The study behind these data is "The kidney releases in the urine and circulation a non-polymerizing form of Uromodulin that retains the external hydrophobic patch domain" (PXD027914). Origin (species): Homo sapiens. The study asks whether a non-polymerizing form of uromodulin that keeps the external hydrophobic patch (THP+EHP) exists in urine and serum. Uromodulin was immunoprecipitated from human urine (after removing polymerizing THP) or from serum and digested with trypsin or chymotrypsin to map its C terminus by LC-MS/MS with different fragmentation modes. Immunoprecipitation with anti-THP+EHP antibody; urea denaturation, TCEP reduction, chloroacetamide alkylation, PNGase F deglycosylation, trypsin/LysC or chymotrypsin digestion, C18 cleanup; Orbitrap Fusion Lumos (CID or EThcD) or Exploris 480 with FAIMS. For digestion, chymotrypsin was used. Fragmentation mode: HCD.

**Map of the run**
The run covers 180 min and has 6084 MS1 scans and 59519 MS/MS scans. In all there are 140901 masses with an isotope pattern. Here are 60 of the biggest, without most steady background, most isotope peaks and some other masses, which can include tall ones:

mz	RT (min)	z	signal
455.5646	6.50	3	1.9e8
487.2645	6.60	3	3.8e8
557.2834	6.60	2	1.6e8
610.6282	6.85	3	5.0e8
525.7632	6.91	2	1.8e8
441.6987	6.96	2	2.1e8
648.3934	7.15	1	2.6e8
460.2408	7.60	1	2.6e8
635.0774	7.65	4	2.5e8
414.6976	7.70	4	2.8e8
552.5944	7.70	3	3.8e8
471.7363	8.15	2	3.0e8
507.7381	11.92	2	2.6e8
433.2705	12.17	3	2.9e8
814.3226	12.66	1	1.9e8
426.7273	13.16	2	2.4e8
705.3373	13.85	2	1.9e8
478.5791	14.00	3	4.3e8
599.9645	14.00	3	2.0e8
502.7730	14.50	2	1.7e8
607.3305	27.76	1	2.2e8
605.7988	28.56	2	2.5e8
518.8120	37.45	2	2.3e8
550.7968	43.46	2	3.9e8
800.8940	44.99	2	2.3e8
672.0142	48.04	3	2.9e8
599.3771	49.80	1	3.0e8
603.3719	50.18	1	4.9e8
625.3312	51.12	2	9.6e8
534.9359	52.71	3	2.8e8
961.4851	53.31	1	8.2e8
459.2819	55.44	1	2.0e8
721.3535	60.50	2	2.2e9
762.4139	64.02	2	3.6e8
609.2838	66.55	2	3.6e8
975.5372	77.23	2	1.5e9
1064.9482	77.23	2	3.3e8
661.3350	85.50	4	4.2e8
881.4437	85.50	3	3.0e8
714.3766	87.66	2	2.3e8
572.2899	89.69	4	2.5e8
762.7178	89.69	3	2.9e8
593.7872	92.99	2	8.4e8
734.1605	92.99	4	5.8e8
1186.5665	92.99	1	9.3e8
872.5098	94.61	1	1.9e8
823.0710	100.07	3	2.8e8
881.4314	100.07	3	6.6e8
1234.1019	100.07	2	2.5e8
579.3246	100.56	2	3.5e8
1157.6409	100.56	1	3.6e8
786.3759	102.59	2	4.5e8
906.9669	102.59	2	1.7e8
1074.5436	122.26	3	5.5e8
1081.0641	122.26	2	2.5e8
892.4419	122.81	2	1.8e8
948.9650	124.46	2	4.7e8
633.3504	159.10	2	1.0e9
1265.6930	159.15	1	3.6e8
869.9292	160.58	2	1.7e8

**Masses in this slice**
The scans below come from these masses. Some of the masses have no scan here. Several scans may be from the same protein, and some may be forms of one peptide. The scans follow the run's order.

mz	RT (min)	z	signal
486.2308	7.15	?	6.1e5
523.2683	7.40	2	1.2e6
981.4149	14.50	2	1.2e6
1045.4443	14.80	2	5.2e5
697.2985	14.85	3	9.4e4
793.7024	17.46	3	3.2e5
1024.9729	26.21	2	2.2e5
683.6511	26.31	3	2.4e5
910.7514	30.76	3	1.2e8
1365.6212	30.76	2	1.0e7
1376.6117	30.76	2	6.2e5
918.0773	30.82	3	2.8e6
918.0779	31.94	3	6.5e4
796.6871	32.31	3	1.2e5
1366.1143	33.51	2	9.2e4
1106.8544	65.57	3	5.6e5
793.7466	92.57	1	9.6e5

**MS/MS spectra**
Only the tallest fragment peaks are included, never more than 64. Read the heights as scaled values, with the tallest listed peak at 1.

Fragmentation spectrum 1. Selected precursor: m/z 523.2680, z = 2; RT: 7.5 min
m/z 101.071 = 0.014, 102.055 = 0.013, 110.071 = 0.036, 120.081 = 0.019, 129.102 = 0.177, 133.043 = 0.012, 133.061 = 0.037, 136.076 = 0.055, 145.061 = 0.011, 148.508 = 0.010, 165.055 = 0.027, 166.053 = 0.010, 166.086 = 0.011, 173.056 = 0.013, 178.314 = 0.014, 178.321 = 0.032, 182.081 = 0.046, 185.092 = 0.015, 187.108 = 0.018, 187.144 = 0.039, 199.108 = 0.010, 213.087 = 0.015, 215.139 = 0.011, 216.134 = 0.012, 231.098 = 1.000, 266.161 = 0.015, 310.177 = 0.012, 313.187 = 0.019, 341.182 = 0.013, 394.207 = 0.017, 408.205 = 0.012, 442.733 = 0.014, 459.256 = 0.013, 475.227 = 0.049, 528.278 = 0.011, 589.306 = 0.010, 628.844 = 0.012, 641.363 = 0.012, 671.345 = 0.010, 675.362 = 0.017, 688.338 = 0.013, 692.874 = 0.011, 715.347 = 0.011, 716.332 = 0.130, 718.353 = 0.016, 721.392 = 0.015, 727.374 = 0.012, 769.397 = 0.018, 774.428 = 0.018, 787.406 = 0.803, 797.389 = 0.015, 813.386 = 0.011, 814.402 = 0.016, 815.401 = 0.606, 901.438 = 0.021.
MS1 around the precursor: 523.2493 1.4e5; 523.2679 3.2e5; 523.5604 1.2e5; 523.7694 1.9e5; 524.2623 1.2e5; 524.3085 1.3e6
Peptide: KVDNALQSGN
Probability correct: 55%
Runners-up: something else [45%]
Source protein: Immunoglobulin kappa light chain (P0DOX7) (or a close relative), if the peptide is right
Ions assigned: imm. Q at 101.071, y1 at 133.061, y2-NH3 at 173.056, b5 at 528.278, b6 at 641.363

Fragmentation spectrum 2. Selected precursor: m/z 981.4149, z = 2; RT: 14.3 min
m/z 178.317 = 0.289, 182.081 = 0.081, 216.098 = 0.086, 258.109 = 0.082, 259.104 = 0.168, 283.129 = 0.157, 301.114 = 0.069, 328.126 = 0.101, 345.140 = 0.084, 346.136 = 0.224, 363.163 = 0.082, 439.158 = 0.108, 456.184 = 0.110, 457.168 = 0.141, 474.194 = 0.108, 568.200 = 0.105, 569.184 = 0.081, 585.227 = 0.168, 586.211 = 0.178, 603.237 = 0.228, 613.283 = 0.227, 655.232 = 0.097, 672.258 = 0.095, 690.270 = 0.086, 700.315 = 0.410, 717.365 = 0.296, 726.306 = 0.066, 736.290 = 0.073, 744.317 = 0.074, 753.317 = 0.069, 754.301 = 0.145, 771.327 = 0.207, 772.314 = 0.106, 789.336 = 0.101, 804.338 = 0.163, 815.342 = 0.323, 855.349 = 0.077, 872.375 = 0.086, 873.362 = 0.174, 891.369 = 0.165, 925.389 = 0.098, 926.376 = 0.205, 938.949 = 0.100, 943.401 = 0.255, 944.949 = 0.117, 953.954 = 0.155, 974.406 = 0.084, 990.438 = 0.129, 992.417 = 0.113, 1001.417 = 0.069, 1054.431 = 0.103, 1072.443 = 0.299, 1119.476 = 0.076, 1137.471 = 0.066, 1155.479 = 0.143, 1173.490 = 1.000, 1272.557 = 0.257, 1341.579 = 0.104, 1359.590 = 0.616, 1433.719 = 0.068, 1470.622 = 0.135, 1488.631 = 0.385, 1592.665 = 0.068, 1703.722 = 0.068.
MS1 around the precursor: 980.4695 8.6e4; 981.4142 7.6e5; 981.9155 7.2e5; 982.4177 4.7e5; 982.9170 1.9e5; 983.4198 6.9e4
Peptide: SGNSQESVTEQDSKDSTY
Probability correct: 99%
Runners-up: none in contention
Source protein: Immunoglobulin kappa light chain (P0DOX7) (or a close relative)
Ions assigned: y1 at 182.081, internal SQ at 216.098, internal QE at 258.109, b3 at 259.104, y2 at 283.129, b4-H2O at 328.126, internal SQE at 345.140, b4 at 346.136, b5-H2O at 456.184, b5-NH3 at 457.168, b5 at 474.194, b6-H2O at 585.227, b6-NH3 at 586.211, b6 at 603.237, y5 at 613.283, b7-H2O at 672.258, b7 at 690.270, y6 at 700.315, b8-H2O at 771.327, b8-NH3 at 772.314, b8 at 789.336, y7 at 815.342, b9-H2O at 872.375, b9-NH3 at 873.362, y8-H2O at 925.389, y8-NH3 at 926.376, y8 at 943.401, b10-H2O at 1001.417, y9-H2O at 1054.431, y9 at 1072.443, y10-H2O at 1155.479, y10 at 1173.490, y11 at 1272.557, y12-H2O at 1341.579, y12 at 1359.590, y13-H2O at 1470.622, y13 at 1488.631, b15 at 1592.665, y15 at 1703.722

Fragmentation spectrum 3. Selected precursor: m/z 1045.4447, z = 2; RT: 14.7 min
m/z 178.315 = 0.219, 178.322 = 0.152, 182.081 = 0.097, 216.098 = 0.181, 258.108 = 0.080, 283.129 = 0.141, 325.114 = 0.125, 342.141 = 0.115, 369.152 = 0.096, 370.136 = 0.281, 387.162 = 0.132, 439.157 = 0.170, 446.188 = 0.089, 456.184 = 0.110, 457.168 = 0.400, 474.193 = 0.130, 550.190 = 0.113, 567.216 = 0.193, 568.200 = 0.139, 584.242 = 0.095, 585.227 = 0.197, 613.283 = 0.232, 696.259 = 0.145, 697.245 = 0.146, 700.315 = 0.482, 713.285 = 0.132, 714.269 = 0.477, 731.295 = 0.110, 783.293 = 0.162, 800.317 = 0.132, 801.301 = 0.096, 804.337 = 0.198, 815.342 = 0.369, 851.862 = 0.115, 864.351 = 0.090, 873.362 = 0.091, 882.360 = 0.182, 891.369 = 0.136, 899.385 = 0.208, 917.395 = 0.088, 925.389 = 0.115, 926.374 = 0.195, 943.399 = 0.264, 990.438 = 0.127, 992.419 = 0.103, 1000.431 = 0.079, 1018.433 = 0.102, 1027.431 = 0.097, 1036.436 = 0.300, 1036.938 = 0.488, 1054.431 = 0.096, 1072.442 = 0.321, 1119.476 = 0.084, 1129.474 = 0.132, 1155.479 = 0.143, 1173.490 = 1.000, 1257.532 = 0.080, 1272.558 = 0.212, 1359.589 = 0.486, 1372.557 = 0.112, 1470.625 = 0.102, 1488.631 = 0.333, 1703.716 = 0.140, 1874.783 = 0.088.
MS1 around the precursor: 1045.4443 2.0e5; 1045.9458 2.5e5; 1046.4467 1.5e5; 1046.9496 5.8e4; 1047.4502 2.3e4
Compared with scan 2, this peptide measures about 128.06 Da heavier. Recurring here: that scan's y7, y8, y9, y10, y11, y12, y13 and y15. Moved by the same mass: that scan's b3 to 387.162 (b4 here), b4 to 474.193 (b5 here), b6 to 731.295 (b7 here), b8 to 917.395 (b9 here).
Peptide: QSGNSQESVTEQDSKDSTY
Probability correct: 99%
Runners-up: none in contention
Source protein: Immunoglobulin kappa light chain (P0DOX7) (or a close relative)
Ions assigned: y1 at 182.081, b2 at 216.098, internal QE at 258.108, y2 at 283.129, b4-H2O at 369.152, b4-NH3 at 370.136, b4 at 387.162, internal DSKD at 446.188, b5-H2O at 456.184, b5-NH3 at 457.168, b5 at 474.193, b6-H2O at 584.242, b6-NH3 at 585.227, y5 at 613.283, y6 at 700.315, b7-H2O at 713.285, b7-NH3 at 714.269, b7 at 731.295, b8-H2O at 800.317, b8-NH3 at 801.301, y7 at 815.342, b16-H2O²⁺ at 851.862, b9-H2O at 899.385, b9 at 917.395, y8-H2O at 925.389, y8-NH3 at 926.374, y8 at 943.399, b10-H2O at 1000.431, b10 at 1018.433, p-H2O²⁺ at 1036.436, p-NH3²⁺ at 1036.938, y9-H2O at 1054.431, y9 at 1072.442, b11-H2O at 1129.474, y10-H2O at 1155.479, y10 at 1173.490, b12-H2O at 1257.532, y11 at 1272.558, y12 at 1359.589, b13-H2O at 1372.557, y13-H2O at 1470.625, y13 at 1488.631, y15 at 1703.716, y17 at 1874.783

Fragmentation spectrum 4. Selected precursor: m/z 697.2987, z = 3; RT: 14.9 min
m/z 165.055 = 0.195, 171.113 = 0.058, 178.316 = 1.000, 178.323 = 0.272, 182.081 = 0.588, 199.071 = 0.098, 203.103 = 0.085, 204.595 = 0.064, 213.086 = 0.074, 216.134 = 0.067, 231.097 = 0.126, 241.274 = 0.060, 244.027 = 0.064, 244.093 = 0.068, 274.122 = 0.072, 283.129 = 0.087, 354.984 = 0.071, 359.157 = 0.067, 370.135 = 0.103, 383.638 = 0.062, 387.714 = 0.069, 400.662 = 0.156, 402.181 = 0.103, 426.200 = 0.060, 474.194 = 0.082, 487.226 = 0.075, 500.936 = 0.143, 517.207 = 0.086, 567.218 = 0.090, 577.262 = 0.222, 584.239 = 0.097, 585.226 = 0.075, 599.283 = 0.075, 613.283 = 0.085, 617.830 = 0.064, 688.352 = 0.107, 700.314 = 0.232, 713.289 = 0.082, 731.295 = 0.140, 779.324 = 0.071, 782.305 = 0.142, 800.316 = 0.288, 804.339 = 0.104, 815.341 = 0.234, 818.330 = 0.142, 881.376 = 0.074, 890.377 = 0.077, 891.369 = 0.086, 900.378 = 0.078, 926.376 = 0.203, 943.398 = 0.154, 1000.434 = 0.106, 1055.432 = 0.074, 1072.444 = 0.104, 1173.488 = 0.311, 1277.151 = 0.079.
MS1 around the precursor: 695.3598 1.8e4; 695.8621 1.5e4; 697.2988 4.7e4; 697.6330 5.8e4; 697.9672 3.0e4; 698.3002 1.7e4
Same neutral mass as scan 3, in a different charge state and at about the same time. Shared peaks include that scan's y1, y2, y5, y6, y7, y8, y9 and y10.
Peptide: QSGNSQESVTEQDSKDSTY
Probability correct: 99%
Runners-up: none in contention
Source protein: Immunoglobulin kappa light chain (P0DOX7) (or a close relative)
Ions assigned: y1 at 182.081, b2-NH3 at 199.071, internal TE-CO at 203.103, internal TE-H2O at 213.086, internal SK at 216.134, internal TE at 231.097, internal QD at 244.093, y2 at 283.129, internal TEQ at 359.157, b4-NH3 at 370.135, b5 at 474.194, b6-H2O at 584.239, b6-NH3 at 585.226, y5 at 613.283, y6 at 700.314, b7-H2O at 713.289, b7 at 731.295, b8-H2O at 800.316, y7 at 815.341, b8 at 818.330, y8-NH3 at 926.376, y8 at 943.398, b10-H2O at 1000.434, y9 at 1072.444, y10 at 1173.488

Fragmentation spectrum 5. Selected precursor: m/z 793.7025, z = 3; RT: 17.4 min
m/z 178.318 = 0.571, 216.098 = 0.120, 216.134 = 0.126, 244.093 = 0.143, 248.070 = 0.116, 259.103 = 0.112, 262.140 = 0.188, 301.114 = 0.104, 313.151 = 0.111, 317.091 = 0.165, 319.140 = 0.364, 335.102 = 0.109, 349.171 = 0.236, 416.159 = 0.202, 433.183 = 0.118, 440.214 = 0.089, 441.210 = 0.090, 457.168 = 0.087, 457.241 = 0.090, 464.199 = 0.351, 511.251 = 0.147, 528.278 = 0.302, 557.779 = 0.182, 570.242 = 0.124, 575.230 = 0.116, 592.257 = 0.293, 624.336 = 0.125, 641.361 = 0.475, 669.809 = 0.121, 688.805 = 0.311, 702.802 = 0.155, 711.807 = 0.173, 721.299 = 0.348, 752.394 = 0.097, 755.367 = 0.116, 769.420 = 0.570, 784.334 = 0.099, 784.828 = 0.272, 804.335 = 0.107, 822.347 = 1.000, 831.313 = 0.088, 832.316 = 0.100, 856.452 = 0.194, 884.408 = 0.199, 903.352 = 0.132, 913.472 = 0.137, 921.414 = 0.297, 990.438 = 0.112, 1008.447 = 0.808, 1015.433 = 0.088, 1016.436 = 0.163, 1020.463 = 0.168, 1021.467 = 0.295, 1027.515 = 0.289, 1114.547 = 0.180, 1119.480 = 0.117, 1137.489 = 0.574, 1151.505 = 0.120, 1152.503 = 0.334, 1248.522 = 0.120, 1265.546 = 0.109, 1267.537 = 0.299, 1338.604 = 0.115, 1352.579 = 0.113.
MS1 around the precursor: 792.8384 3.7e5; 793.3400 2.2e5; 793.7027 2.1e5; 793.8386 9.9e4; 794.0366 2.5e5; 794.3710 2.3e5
Peptide: KVDNALQSGNSQESVTEQDSKD
Probability correct: 99%
Runners-up: none in contention
Source protein: Immunoglobulin kappa light chain (P0DOX7) (or a close relative)
Ions assigned: internal QS at 216.098, internal SK at 216.134, internal QD at 244.093, internal SGN at 259.103, y2 at 262.140, internal DNA at 301.114, y3 at 349.171, b4-NH3 at 440.214, b4 at 457.241, y4 at 464.199, b5-NH3 at 511.251, b5 at 528.278, b11²⁺ at 557.779, y5-NH3 at 575.230, y5 at 592.257, b6-NH3 at 624.336, b6 at 641.361, y6 at 721.299, b7-NH3 at 752.394, b7 at 769.420, y7-H2O at 804.335, y7 at 822.347, b8 at 856.452, b9 at 913.472, y8 at 921.414, y9-H2O at 990.438, y9 at 1008.447, b10 at 1027.515, b11 at 1114.547, y10-H2O at 1119.480, y10 at 1137.489, y11-NH3 at 1248.522, y11 at 1265.546, y12 at 1352.579

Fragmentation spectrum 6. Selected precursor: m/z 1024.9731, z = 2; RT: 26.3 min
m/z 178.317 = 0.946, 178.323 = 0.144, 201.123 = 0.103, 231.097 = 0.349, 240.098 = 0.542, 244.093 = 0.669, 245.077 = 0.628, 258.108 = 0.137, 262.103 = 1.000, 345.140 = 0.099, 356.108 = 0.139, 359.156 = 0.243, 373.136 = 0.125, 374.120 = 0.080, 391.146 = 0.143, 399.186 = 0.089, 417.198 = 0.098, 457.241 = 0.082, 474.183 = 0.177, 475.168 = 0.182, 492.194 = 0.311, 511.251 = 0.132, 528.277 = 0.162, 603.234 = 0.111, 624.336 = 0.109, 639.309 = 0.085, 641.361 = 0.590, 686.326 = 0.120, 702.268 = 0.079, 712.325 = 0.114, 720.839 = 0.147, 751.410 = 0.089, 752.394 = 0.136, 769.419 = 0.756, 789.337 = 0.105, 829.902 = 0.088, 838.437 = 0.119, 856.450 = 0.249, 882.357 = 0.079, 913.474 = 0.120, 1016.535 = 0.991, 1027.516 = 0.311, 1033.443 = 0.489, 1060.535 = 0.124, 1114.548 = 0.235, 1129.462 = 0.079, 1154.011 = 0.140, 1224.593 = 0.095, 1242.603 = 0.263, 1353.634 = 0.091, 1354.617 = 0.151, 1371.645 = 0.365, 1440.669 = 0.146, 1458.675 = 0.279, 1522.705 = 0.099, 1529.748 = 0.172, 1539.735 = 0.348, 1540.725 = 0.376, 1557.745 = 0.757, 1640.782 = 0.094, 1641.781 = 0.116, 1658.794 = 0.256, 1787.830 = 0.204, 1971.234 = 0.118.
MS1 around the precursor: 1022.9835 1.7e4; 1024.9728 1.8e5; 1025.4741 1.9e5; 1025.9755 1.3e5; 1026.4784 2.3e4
Compared with scan 5, the neutral mass is about 330.15 Da lighter. Recurring here: scan 5's b4, b5, b6, b7, b8, b9, b10 and b11. Moved by the same mass: scan 5's y5 to 262.103 (y2 here), y6 to 391.146 (y3 here), y7 to 492.194 (y4 here).
Peptide: KVDNALQSGNSQESVTEQD
Probability correct: 99%
Runners-up: none in contention
Source protein: Immunoglobulin kappa light chain (P0DOX7) (or a close relative)
Ions assigned: internal VT at 201.123, internal TE at 231.097, internal QE-H2O at 240.098, y2-H2O at 244.093, y2-NH3 at 245.077, internal QE at 258.108, y2 at 262.103, internal SQE at 345.140, internal TEQ at 359.156, y3-H2O at 373.136, y3-NH3 at 374.120, y3 at 391.146, internal ESVT at 417.198, b4 at 457.241, y4-H2O at 474.183, y4-NH3 at 475.168, y4 at 492.194, b5-NH3 at 511.251, b5 at 528.277, b6-NH3 at 624.336, b6 at 641.361, b13²⁺ at 686.326, b14-H2O²⁺ at 720.839, b7-H2O at 751.410, b7-NH3 at 752.394, b7 at 769.419, b16²⁺ at 829.902, b8-H2O at 838.437, b8 at 856.450, b9 at 913.474, b10 at 1027.516, b11 at 1114.548, b12-H2O at 1224.593, b12 at 1242.603, b13-H2O at 1353.634, b13-NH3 at 1354.617, b13 at 1371.645, b14-H2O at 1440.669, b14 at 1458.675, a15 at 1529.748, b15-H2O at 1539.735, b15-NH3 at 1540.725, b15 at 1557.745, b16-H2O at 1640.782, b16-NH3 at 1641.781, b16 at 1658.794, b17 at 1787.830

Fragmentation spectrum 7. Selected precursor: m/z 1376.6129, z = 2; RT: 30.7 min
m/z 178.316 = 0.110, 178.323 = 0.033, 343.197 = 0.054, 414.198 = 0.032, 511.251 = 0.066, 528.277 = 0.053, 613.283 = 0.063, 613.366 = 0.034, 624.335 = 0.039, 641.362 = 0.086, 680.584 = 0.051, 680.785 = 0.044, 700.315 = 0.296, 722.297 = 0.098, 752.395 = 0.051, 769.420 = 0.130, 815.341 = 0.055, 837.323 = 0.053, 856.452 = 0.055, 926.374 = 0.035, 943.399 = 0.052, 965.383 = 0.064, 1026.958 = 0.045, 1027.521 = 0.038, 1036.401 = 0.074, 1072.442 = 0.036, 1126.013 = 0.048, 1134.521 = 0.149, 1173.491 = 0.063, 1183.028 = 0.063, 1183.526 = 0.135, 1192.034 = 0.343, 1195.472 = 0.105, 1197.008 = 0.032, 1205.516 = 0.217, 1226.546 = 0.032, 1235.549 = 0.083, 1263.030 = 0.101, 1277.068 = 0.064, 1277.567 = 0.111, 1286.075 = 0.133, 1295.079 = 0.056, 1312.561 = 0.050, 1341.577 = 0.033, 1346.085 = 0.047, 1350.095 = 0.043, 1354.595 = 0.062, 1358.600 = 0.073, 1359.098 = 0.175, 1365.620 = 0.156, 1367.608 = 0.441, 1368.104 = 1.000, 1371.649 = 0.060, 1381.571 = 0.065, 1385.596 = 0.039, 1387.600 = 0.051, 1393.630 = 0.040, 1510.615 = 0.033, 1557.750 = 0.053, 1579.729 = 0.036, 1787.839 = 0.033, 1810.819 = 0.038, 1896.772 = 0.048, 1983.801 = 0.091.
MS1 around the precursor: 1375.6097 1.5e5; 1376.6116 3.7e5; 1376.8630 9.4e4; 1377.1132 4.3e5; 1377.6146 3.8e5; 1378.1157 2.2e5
Against scan 5, this peptide measures about 373.13 Da heavier. Recurring here: scan 5's b5, b6, b7, b8 and b10. Moved by the same mass: that scan's y7 to 1195.472 (y10 here), y9 to 1381.571 (y12 here), y10 to 1510.615 (y13 here).
Peptide: KVDNALQSGNSQESVTEQDSKDSTY with a sodium ion in place of a proton (+21.982 Da) (unlocalised)
Probability correct: 90%
Runners-up: none in contention
Source protein: Immunoglobulin kappa light chain (P0DOX7) (or a close relative)
Ions assigned: b3 at 343.197, internal DNAL at 414.198, b5-NH3 at 511.251, b5 at 528.277, y5 at 613.283, a6 at 613.366, b6-NH3 at 624.335, b6 at 641.362, y6 at 700.315, b7-NH3 at 752.395, b7 at 769.420, y7 at 815.341, b8 at 856.452, y8-NH3 at 926.374, y8 at 943.399, b19²⁺ at 1026.958, b10 at 1027.521, b21-NH3²⁺ at 1126.013, b21²⁺ at 1134.521, b22-H2O²⁺ at 1183.028, b22-NH3²⁺ at 1183.526, b22²⁺ at 1192.034, y10 at 1195.472, y22-NH3²⁺ at 1197.008, y22²⁺ at 1205.516, b23-H2O²⁺ at 1226.546, b23²⁺ at 1235.549, y23²⁺ at 1263.030, b24-H2O²⁺ at 1277.068, b24-NH3²⁺ at 1277.567, b24²⁺ at 1286.075, y24²⁺ at 1312.561, p-H2O²⁺ at 1367.608, p-NH3²⁺ at 1368.104, b13 at 1371.649, y12 at 1381.571, y13 at 1510.615, b15 at 1557.750, y17 at 1896.772, y18 at 1983.801

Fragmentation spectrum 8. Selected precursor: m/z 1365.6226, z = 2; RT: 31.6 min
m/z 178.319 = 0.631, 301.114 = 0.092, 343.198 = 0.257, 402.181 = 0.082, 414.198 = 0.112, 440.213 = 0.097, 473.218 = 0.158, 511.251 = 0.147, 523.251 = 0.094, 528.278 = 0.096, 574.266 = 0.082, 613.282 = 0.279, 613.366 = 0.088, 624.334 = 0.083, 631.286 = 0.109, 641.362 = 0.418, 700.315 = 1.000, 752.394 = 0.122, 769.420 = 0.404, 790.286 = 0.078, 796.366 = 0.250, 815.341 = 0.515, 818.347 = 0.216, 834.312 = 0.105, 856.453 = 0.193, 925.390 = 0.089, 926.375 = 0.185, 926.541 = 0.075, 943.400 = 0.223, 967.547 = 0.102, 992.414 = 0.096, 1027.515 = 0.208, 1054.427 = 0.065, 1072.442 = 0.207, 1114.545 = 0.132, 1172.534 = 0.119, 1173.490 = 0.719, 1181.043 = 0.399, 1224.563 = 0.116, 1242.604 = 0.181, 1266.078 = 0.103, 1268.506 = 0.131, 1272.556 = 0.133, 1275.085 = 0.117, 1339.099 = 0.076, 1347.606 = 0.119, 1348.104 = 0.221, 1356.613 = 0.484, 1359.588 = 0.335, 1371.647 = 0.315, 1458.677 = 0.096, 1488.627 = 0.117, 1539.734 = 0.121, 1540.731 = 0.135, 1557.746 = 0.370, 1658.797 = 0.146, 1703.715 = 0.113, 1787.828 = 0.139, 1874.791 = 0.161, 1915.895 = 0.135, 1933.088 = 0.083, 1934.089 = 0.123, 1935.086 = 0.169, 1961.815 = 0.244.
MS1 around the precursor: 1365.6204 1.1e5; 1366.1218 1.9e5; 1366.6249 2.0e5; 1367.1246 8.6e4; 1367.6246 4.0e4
Against scan 7, this peptide measures about 21.98 Da lighter. The peaks in common include that scan's b8, b10, b13, b15, y5, y6, y7 and y8. Moved by the same mass, divided by the ion's charge: that scan's b22²⁺ to 1181.043, b23²⁺ to 1224.563, b24²⁺ to 1275.085, y10 to 1173.490, y12 to 1359.588.
Peptide: KVDNALQSGNSQESVTEQDSKDSTY
Probability correct: 99%
Runners-up: none in contention
Source protein: Immunoglobulin kappa light chain (P0DOX7) (or a close relative)
Ions assigned: internal DNA at 301.114, b3 at 343.198, internal DNAL at 414.198, b4-NH3 at 440.213, b5-NH3 at 511.251, b5 at 528.278, y5 at 613.282, a6 at 613.366, b6-NH3 at 624.334, b6 at 641.362, y6 at 700.315, b7-NH3 at 752.394, b7 at 769.420, y7 at 815.341, b8 at 856.453, y8-H2O at 925.390, y8-NH3 at 926.375, y8 at 943.400, b10 at 1027.515, y9-H2O at 1054.427, y9 at 1072.442, b11 at 1114.545, b22-NH3²⁺ at 1172.534, y10 at 1173.490, b22²⁺ at 1181.043, b23²⁺ at 1224.563, b12 at 1242.604, b24-H2O²⁺ at 1266.078, y11 at 1272.556, b24²⁺ at 1275.085, p-H2O²⁺ at 1356.613, y12 at 1359.588, b13 at 1371.647, b14 at 1458.677, y13 at 1488.627, b15-H2O at 1539.734, b15-NH3 at 1540.731, b15 at 1557.746, b16 at 1658.797, y15 at 1703.715, b17 at 1787.828, y17 at 1874.791, b18 at 1915.895, y18 at 1961.815

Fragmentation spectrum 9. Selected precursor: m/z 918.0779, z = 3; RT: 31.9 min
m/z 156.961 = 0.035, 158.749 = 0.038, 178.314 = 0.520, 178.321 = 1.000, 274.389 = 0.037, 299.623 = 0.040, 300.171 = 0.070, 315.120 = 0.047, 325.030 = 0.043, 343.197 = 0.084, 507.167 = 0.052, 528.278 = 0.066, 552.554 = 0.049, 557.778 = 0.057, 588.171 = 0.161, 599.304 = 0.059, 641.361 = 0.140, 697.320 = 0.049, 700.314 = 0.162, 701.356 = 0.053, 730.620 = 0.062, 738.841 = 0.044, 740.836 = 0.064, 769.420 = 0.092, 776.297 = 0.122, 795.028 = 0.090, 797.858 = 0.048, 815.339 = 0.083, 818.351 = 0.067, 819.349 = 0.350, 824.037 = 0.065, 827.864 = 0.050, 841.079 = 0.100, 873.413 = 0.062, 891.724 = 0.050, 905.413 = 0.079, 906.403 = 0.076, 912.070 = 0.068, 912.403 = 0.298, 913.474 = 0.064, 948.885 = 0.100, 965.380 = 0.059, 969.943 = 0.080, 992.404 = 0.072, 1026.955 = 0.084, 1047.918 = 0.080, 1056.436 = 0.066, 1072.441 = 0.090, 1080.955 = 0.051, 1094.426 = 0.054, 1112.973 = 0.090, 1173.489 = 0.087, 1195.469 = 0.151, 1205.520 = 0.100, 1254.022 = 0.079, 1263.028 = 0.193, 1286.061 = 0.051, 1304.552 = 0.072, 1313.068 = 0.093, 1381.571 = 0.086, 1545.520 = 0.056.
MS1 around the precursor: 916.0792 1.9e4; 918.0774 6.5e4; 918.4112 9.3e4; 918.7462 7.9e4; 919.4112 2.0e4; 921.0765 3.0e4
Same neutral mass as scan 7, at another charge. A modification may sit on another residue here, which would move the fragments between the two sites. The peaks in common include scan 7's b5, b6, b7, b19²⁺, y6, y7, y22²⁺ and y23²⁺.
Peptide: KVDNALQSGNSQESVTEQDSKDSTY with a sodium ion in place of a proton (+21.982 Da) (unlocalised)
Probability correct: 90%
Runners-up: none in contention
Source protein: Immunoglobulin kappa light chain (P0DOX7) (or a close relative)
Ions assigned: b3 at 343.197, b5 at 528.278, b11²⁺ at 557.778, b6 at 641.361, b13²⁺ at 697.320, y6 at 700.314, b14²⁺ at 740.836, b7 at 769.420, y7 at 815.339, b17²⁺ at 905.413, p-H2O³⁺ at 912.070, p-NH3³⁺ at 912.403, b9 at 913.474, y17²⁺ at 948.885, y18²⁺ at 992.404, b19²⁺ at 1026.955, y19-NH3²⁺ at 1047.918, y19²⁺ at 1056.436, y9 at 1072.441, y20²⁺ at 1112.973, y10 at 1173.489, y22²⁺ at 1205.520, y23-H2O²⁺ at 1254.022, y23²⁺ at 1263.028

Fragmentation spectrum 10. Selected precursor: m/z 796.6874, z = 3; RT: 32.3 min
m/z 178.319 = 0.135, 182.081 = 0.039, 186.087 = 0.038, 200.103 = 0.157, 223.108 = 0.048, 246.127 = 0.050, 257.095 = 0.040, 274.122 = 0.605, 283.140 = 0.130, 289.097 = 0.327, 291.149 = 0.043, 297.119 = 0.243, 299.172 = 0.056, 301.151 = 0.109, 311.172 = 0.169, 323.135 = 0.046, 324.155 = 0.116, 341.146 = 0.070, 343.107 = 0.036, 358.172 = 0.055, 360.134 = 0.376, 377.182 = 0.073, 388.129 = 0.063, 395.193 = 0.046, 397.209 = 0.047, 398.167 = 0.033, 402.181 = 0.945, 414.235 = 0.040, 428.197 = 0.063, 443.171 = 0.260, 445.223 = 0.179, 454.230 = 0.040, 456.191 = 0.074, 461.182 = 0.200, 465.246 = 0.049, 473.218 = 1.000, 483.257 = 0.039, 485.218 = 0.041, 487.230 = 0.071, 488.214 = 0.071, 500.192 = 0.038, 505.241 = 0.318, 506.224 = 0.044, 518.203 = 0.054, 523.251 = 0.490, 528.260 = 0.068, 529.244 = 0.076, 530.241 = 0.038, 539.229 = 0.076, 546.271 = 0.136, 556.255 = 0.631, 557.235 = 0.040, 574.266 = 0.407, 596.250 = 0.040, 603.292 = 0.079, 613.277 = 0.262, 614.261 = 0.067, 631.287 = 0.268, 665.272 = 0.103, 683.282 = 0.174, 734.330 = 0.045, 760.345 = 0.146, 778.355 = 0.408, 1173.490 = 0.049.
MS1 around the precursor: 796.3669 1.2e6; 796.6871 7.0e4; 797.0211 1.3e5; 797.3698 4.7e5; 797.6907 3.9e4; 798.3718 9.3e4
Peptide: none found

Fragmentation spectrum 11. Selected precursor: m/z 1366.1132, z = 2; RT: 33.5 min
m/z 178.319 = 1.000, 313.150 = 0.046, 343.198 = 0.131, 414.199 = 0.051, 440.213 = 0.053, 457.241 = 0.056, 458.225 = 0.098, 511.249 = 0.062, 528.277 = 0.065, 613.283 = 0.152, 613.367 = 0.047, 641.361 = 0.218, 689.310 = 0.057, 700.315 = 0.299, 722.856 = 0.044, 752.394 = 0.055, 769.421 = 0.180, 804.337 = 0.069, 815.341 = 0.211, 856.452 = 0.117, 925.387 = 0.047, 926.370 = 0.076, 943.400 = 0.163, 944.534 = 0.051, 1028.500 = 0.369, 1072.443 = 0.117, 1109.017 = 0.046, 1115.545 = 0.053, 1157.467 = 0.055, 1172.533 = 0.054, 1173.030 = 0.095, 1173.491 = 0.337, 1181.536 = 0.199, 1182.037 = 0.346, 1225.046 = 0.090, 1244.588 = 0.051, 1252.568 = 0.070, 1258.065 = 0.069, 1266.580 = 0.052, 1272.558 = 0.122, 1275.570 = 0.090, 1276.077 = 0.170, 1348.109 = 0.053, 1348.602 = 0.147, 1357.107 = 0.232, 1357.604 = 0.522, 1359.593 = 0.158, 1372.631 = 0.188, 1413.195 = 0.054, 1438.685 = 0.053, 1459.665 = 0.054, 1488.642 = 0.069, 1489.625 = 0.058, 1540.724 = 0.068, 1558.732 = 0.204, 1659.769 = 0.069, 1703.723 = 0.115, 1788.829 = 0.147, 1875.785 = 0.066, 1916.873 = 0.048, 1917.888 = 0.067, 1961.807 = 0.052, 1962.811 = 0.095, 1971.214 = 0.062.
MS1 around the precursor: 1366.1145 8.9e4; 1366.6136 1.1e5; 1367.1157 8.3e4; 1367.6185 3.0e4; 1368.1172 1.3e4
Compared with scan 8, this peptide measures about 0.98 Da heavier. Recurring here: that scan's y7, y8, y9, y10, y11, y12, y13 and y15. Moved by the same mass: scan 8's b10 to 1028.500, b13 to 1372.631, b14 to 1459.665, b15 to 1558.732, b16 to 1659.769.
Peptide: KVDNALQSGN(+0.98)SQESVTEQDSKDSTY
Probability correct: 99%
Runners-up: none in contention
Source protein: Immunoglobulin kappa light chain (P0DOX7) (or a close relative)
Ions assigned: b3 at 343.198, internal DNAL at 414.199, b4-NH3 at 440.213, b4 at 457.241, internal VTEQ at 458.225, b5-NH3 at 511.249, b5 at 528.277, y5 at 613.283, a6 at 613.367, b6 at 641.361, y6 at 700.315, b7-NH3 at 752.394, b7 at 769.421, y7 at 815.341, b8 at 856.452, y8-H2O at 925.387, y8-NH3 at 926.370, y8 at 943.400, b10 at 1028.500, y9 at 1072.443, b22-H2O²⁺ at 1172.533, b22-NH3²⁺ at 1173.030, y10 at 1173.491, b22²⁺ at 1181.536, b22²⁺+i at 1182.037, b23²⁺ at 1225.046, b24-H2O²⁺ at 1266.580, y11 at 1272.558, b24²⁺ at 1275.570, b24²⁺+i at 1276.077, p-H2O²⁺ at 1357.107, p-NH3²⁺ at 1357.604, y12 at 1359.593, b13 at 1372.631, b14 at 1459.665, y13 at 1488.642, b15-H2O at 1540.724, b15 at 1558.732, b16 at 1659.769, y15 at 1703.723, b17 at 1788.829, y17 at 1875.785, b18 at 1916.873, b18+i at 1917.888, y18 at 1962.811

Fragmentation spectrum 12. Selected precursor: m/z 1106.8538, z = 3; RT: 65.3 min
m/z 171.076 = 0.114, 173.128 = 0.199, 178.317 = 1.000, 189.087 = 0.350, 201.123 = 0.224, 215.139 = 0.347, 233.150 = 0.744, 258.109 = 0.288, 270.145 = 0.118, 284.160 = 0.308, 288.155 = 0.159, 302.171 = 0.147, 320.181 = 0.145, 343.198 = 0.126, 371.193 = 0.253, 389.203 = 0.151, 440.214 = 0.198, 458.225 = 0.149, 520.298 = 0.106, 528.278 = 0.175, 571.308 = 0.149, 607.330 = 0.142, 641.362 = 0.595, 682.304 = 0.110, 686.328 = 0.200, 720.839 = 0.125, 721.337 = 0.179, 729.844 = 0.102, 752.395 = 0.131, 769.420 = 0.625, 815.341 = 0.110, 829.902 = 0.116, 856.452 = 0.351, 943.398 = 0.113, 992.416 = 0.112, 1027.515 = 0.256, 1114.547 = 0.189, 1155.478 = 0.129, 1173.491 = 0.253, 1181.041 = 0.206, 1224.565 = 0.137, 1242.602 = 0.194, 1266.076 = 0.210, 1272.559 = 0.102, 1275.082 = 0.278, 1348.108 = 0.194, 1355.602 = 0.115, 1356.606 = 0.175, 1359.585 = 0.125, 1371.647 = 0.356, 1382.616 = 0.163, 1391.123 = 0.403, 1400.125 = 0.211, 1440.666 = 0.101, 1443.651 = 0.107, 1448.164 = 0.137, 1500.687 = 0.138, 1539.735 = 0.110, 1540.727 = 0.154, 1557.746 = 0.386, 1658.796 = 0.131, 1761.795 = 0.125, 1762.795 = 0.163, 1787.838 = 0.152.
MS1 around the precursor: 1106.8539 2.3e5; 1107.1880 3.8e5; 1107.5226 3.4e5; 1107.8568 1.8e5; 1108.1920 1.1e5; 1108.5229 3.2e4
Compared with scan 8, the neutral mass is about 588.31 Da heavier. Shared peaks include scan 8's b12, b13, b15, b16, b17, b22²⁺, b23²⁺ and b24²⁺. Moved by the same mass: that scan's y10 to 1761.795 (y16 here).
Peptide: KVDNALQSGNSQESVTEQDSKDSTYSLSSTL
Probability correct: 99%
Runners-up: none in contention
Source protein: Immunoglobulin kappa light chain (P0DOX7) (or a close relative)
Ions assigned: internal ST-H2O at 171.076, internal VT-CO at 173.128, internal ST at 189.087, internal VT at 201.123, y2-H2O at 215.139, y2 at 233.150, internal QE at 258.109, internal SVT-H2O at 270.145, internal SVT at 288.155, y3-H2O at 302.171, y3 at 320.181, b3 at 343.198, y4-H2O at 389.203, b4-NH3 at 440.214, internal VTEQ at 458.225, y5 at 520.298, b5 at 528.278, y6 at 607.330, b6 at 641.362, b13²⁺ at 686.328, b14-H2O²⁺ at 720.839, b14-NH3²⁺ at 721.337, b14²⁺ at 729.844, b7-NH3 at 752.395, b7 at 769.420, b16²⁺ at 829.902, b8 at 856.452, b10 at 1027.515, b11 at 1114.547, b22²⁺ at 1181.041, b23²⁺ at 1224.565, b12 at 1242.602, b24-H2O²⁺ at 1266.076, b24²⁺ at 1275.082, b25-NH3²⁺ at 1348.108, b25²⁺ at 1356.606, b13 at 1371.647, b26-H2O²⁺ at 1391.123, b26²⁺ at 1400.125, b14-H2O at 1440.666, b27-NH3²⁺ at 1448.164, b15-H2O at 1539.735, b15-NH3 at 1540.727, b15 at 1557.746, b16 at 1658.796, y16 at 1761.795, y16+i at 1762.795, b17 at 1787.838

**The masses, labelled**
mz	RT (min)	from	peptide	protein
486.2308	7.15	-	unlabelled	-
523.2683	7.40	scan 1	KVDNALQSGN (uncertain)	Immunoglobulin kappa light chain (P0DOX7) (or a close relative), if the peptide is right
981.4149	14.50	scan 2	SGNSQESVTEQDSKDSTY	Immunoglobulin kappa light chain (P0DOX7) (or a close relative)
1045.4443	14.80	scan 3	QSGNSQESVTEQDSKDSTY	Immunoglobulin kappa light chain (P0DOX7) (or a close relative)
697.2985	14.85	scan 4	QSGNSQESVTEQDSKDSTY	Immunoglobulin kappa light chain (P0DOX7) (or a close relative)
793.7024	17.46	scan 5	KVDNALQSGNSQESVTEQDSKD	Immunoglobulin kappa light chain (P0DOX7) (or a close relative)
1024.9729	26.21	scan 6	KVDNALQSGNSQESVTEQD	Immunoglobulin kappa light chain (P0DOX7) (or a close relative)
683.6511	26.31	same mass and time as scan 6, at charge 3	KVDNALQSGNSQESVTEQD	Immunoglobulin kappa light chain (P0DOX7) (or a close relative)
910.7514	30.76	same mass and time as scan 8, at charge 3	KVDNALQSGNSQESVTEQDSKDSTY	Immunoglobulin kappa light chain (P0DOX7) (or a close relative)
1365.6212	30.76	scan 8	KVDNALQSGNSQESVTEQDSKDSTY	Immunoglobulin kappa light chain (P0DOX7) (or a close relative)
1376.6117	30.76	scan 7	KVDNALQSGNSQESVTEQDSKDSTY + a sodium ion in place of a proton (+21.982 Da) (site open)	Immunoglobulin kappa light chain (P0DOX7) (or a close relative)
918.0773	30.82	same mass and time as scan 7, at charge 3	KVDNALQSGNSQESVTEQDSKDSTY with a sodium ion in place of a proton (+21.982 Da) (unlocalised)	Immunoglobulin kappa light chain (P0DOX7) (or a close relative)
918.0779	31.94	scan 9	KVDNALQSGNSQESVTEQDSKDSTY and a sodium ion in place of a proton (+21.982 Da), position not fixed by the fragments	Immunoglobulin kappa light chain (P0DOX7) (or a close relative)
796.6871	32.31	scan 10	unlabelled	-
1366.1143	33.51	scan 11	KVDNALQSGN(+0.98)SQESVTEQDSKDSTY	Immunoglobulin kappa light chain (P0DOX7) (or a close relative)
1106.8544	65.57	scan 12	KVDNALQSGNSQESVTEQDSKDSTYSLSSTL	Immunoglobulin kappa light chain (P0DOX7) (or a close relative)
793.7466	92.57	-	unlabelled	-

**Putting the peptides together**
- Scans 2, 3, 4, 5, 6, 7, 8, 9, 11 and 12: 6 peptides of Immunoglobulin kappa light chain (P0DOX7). These scans cover residues 149-179 of its 214 residues. Each could also come from a close relative. Scan 1 may belong here too.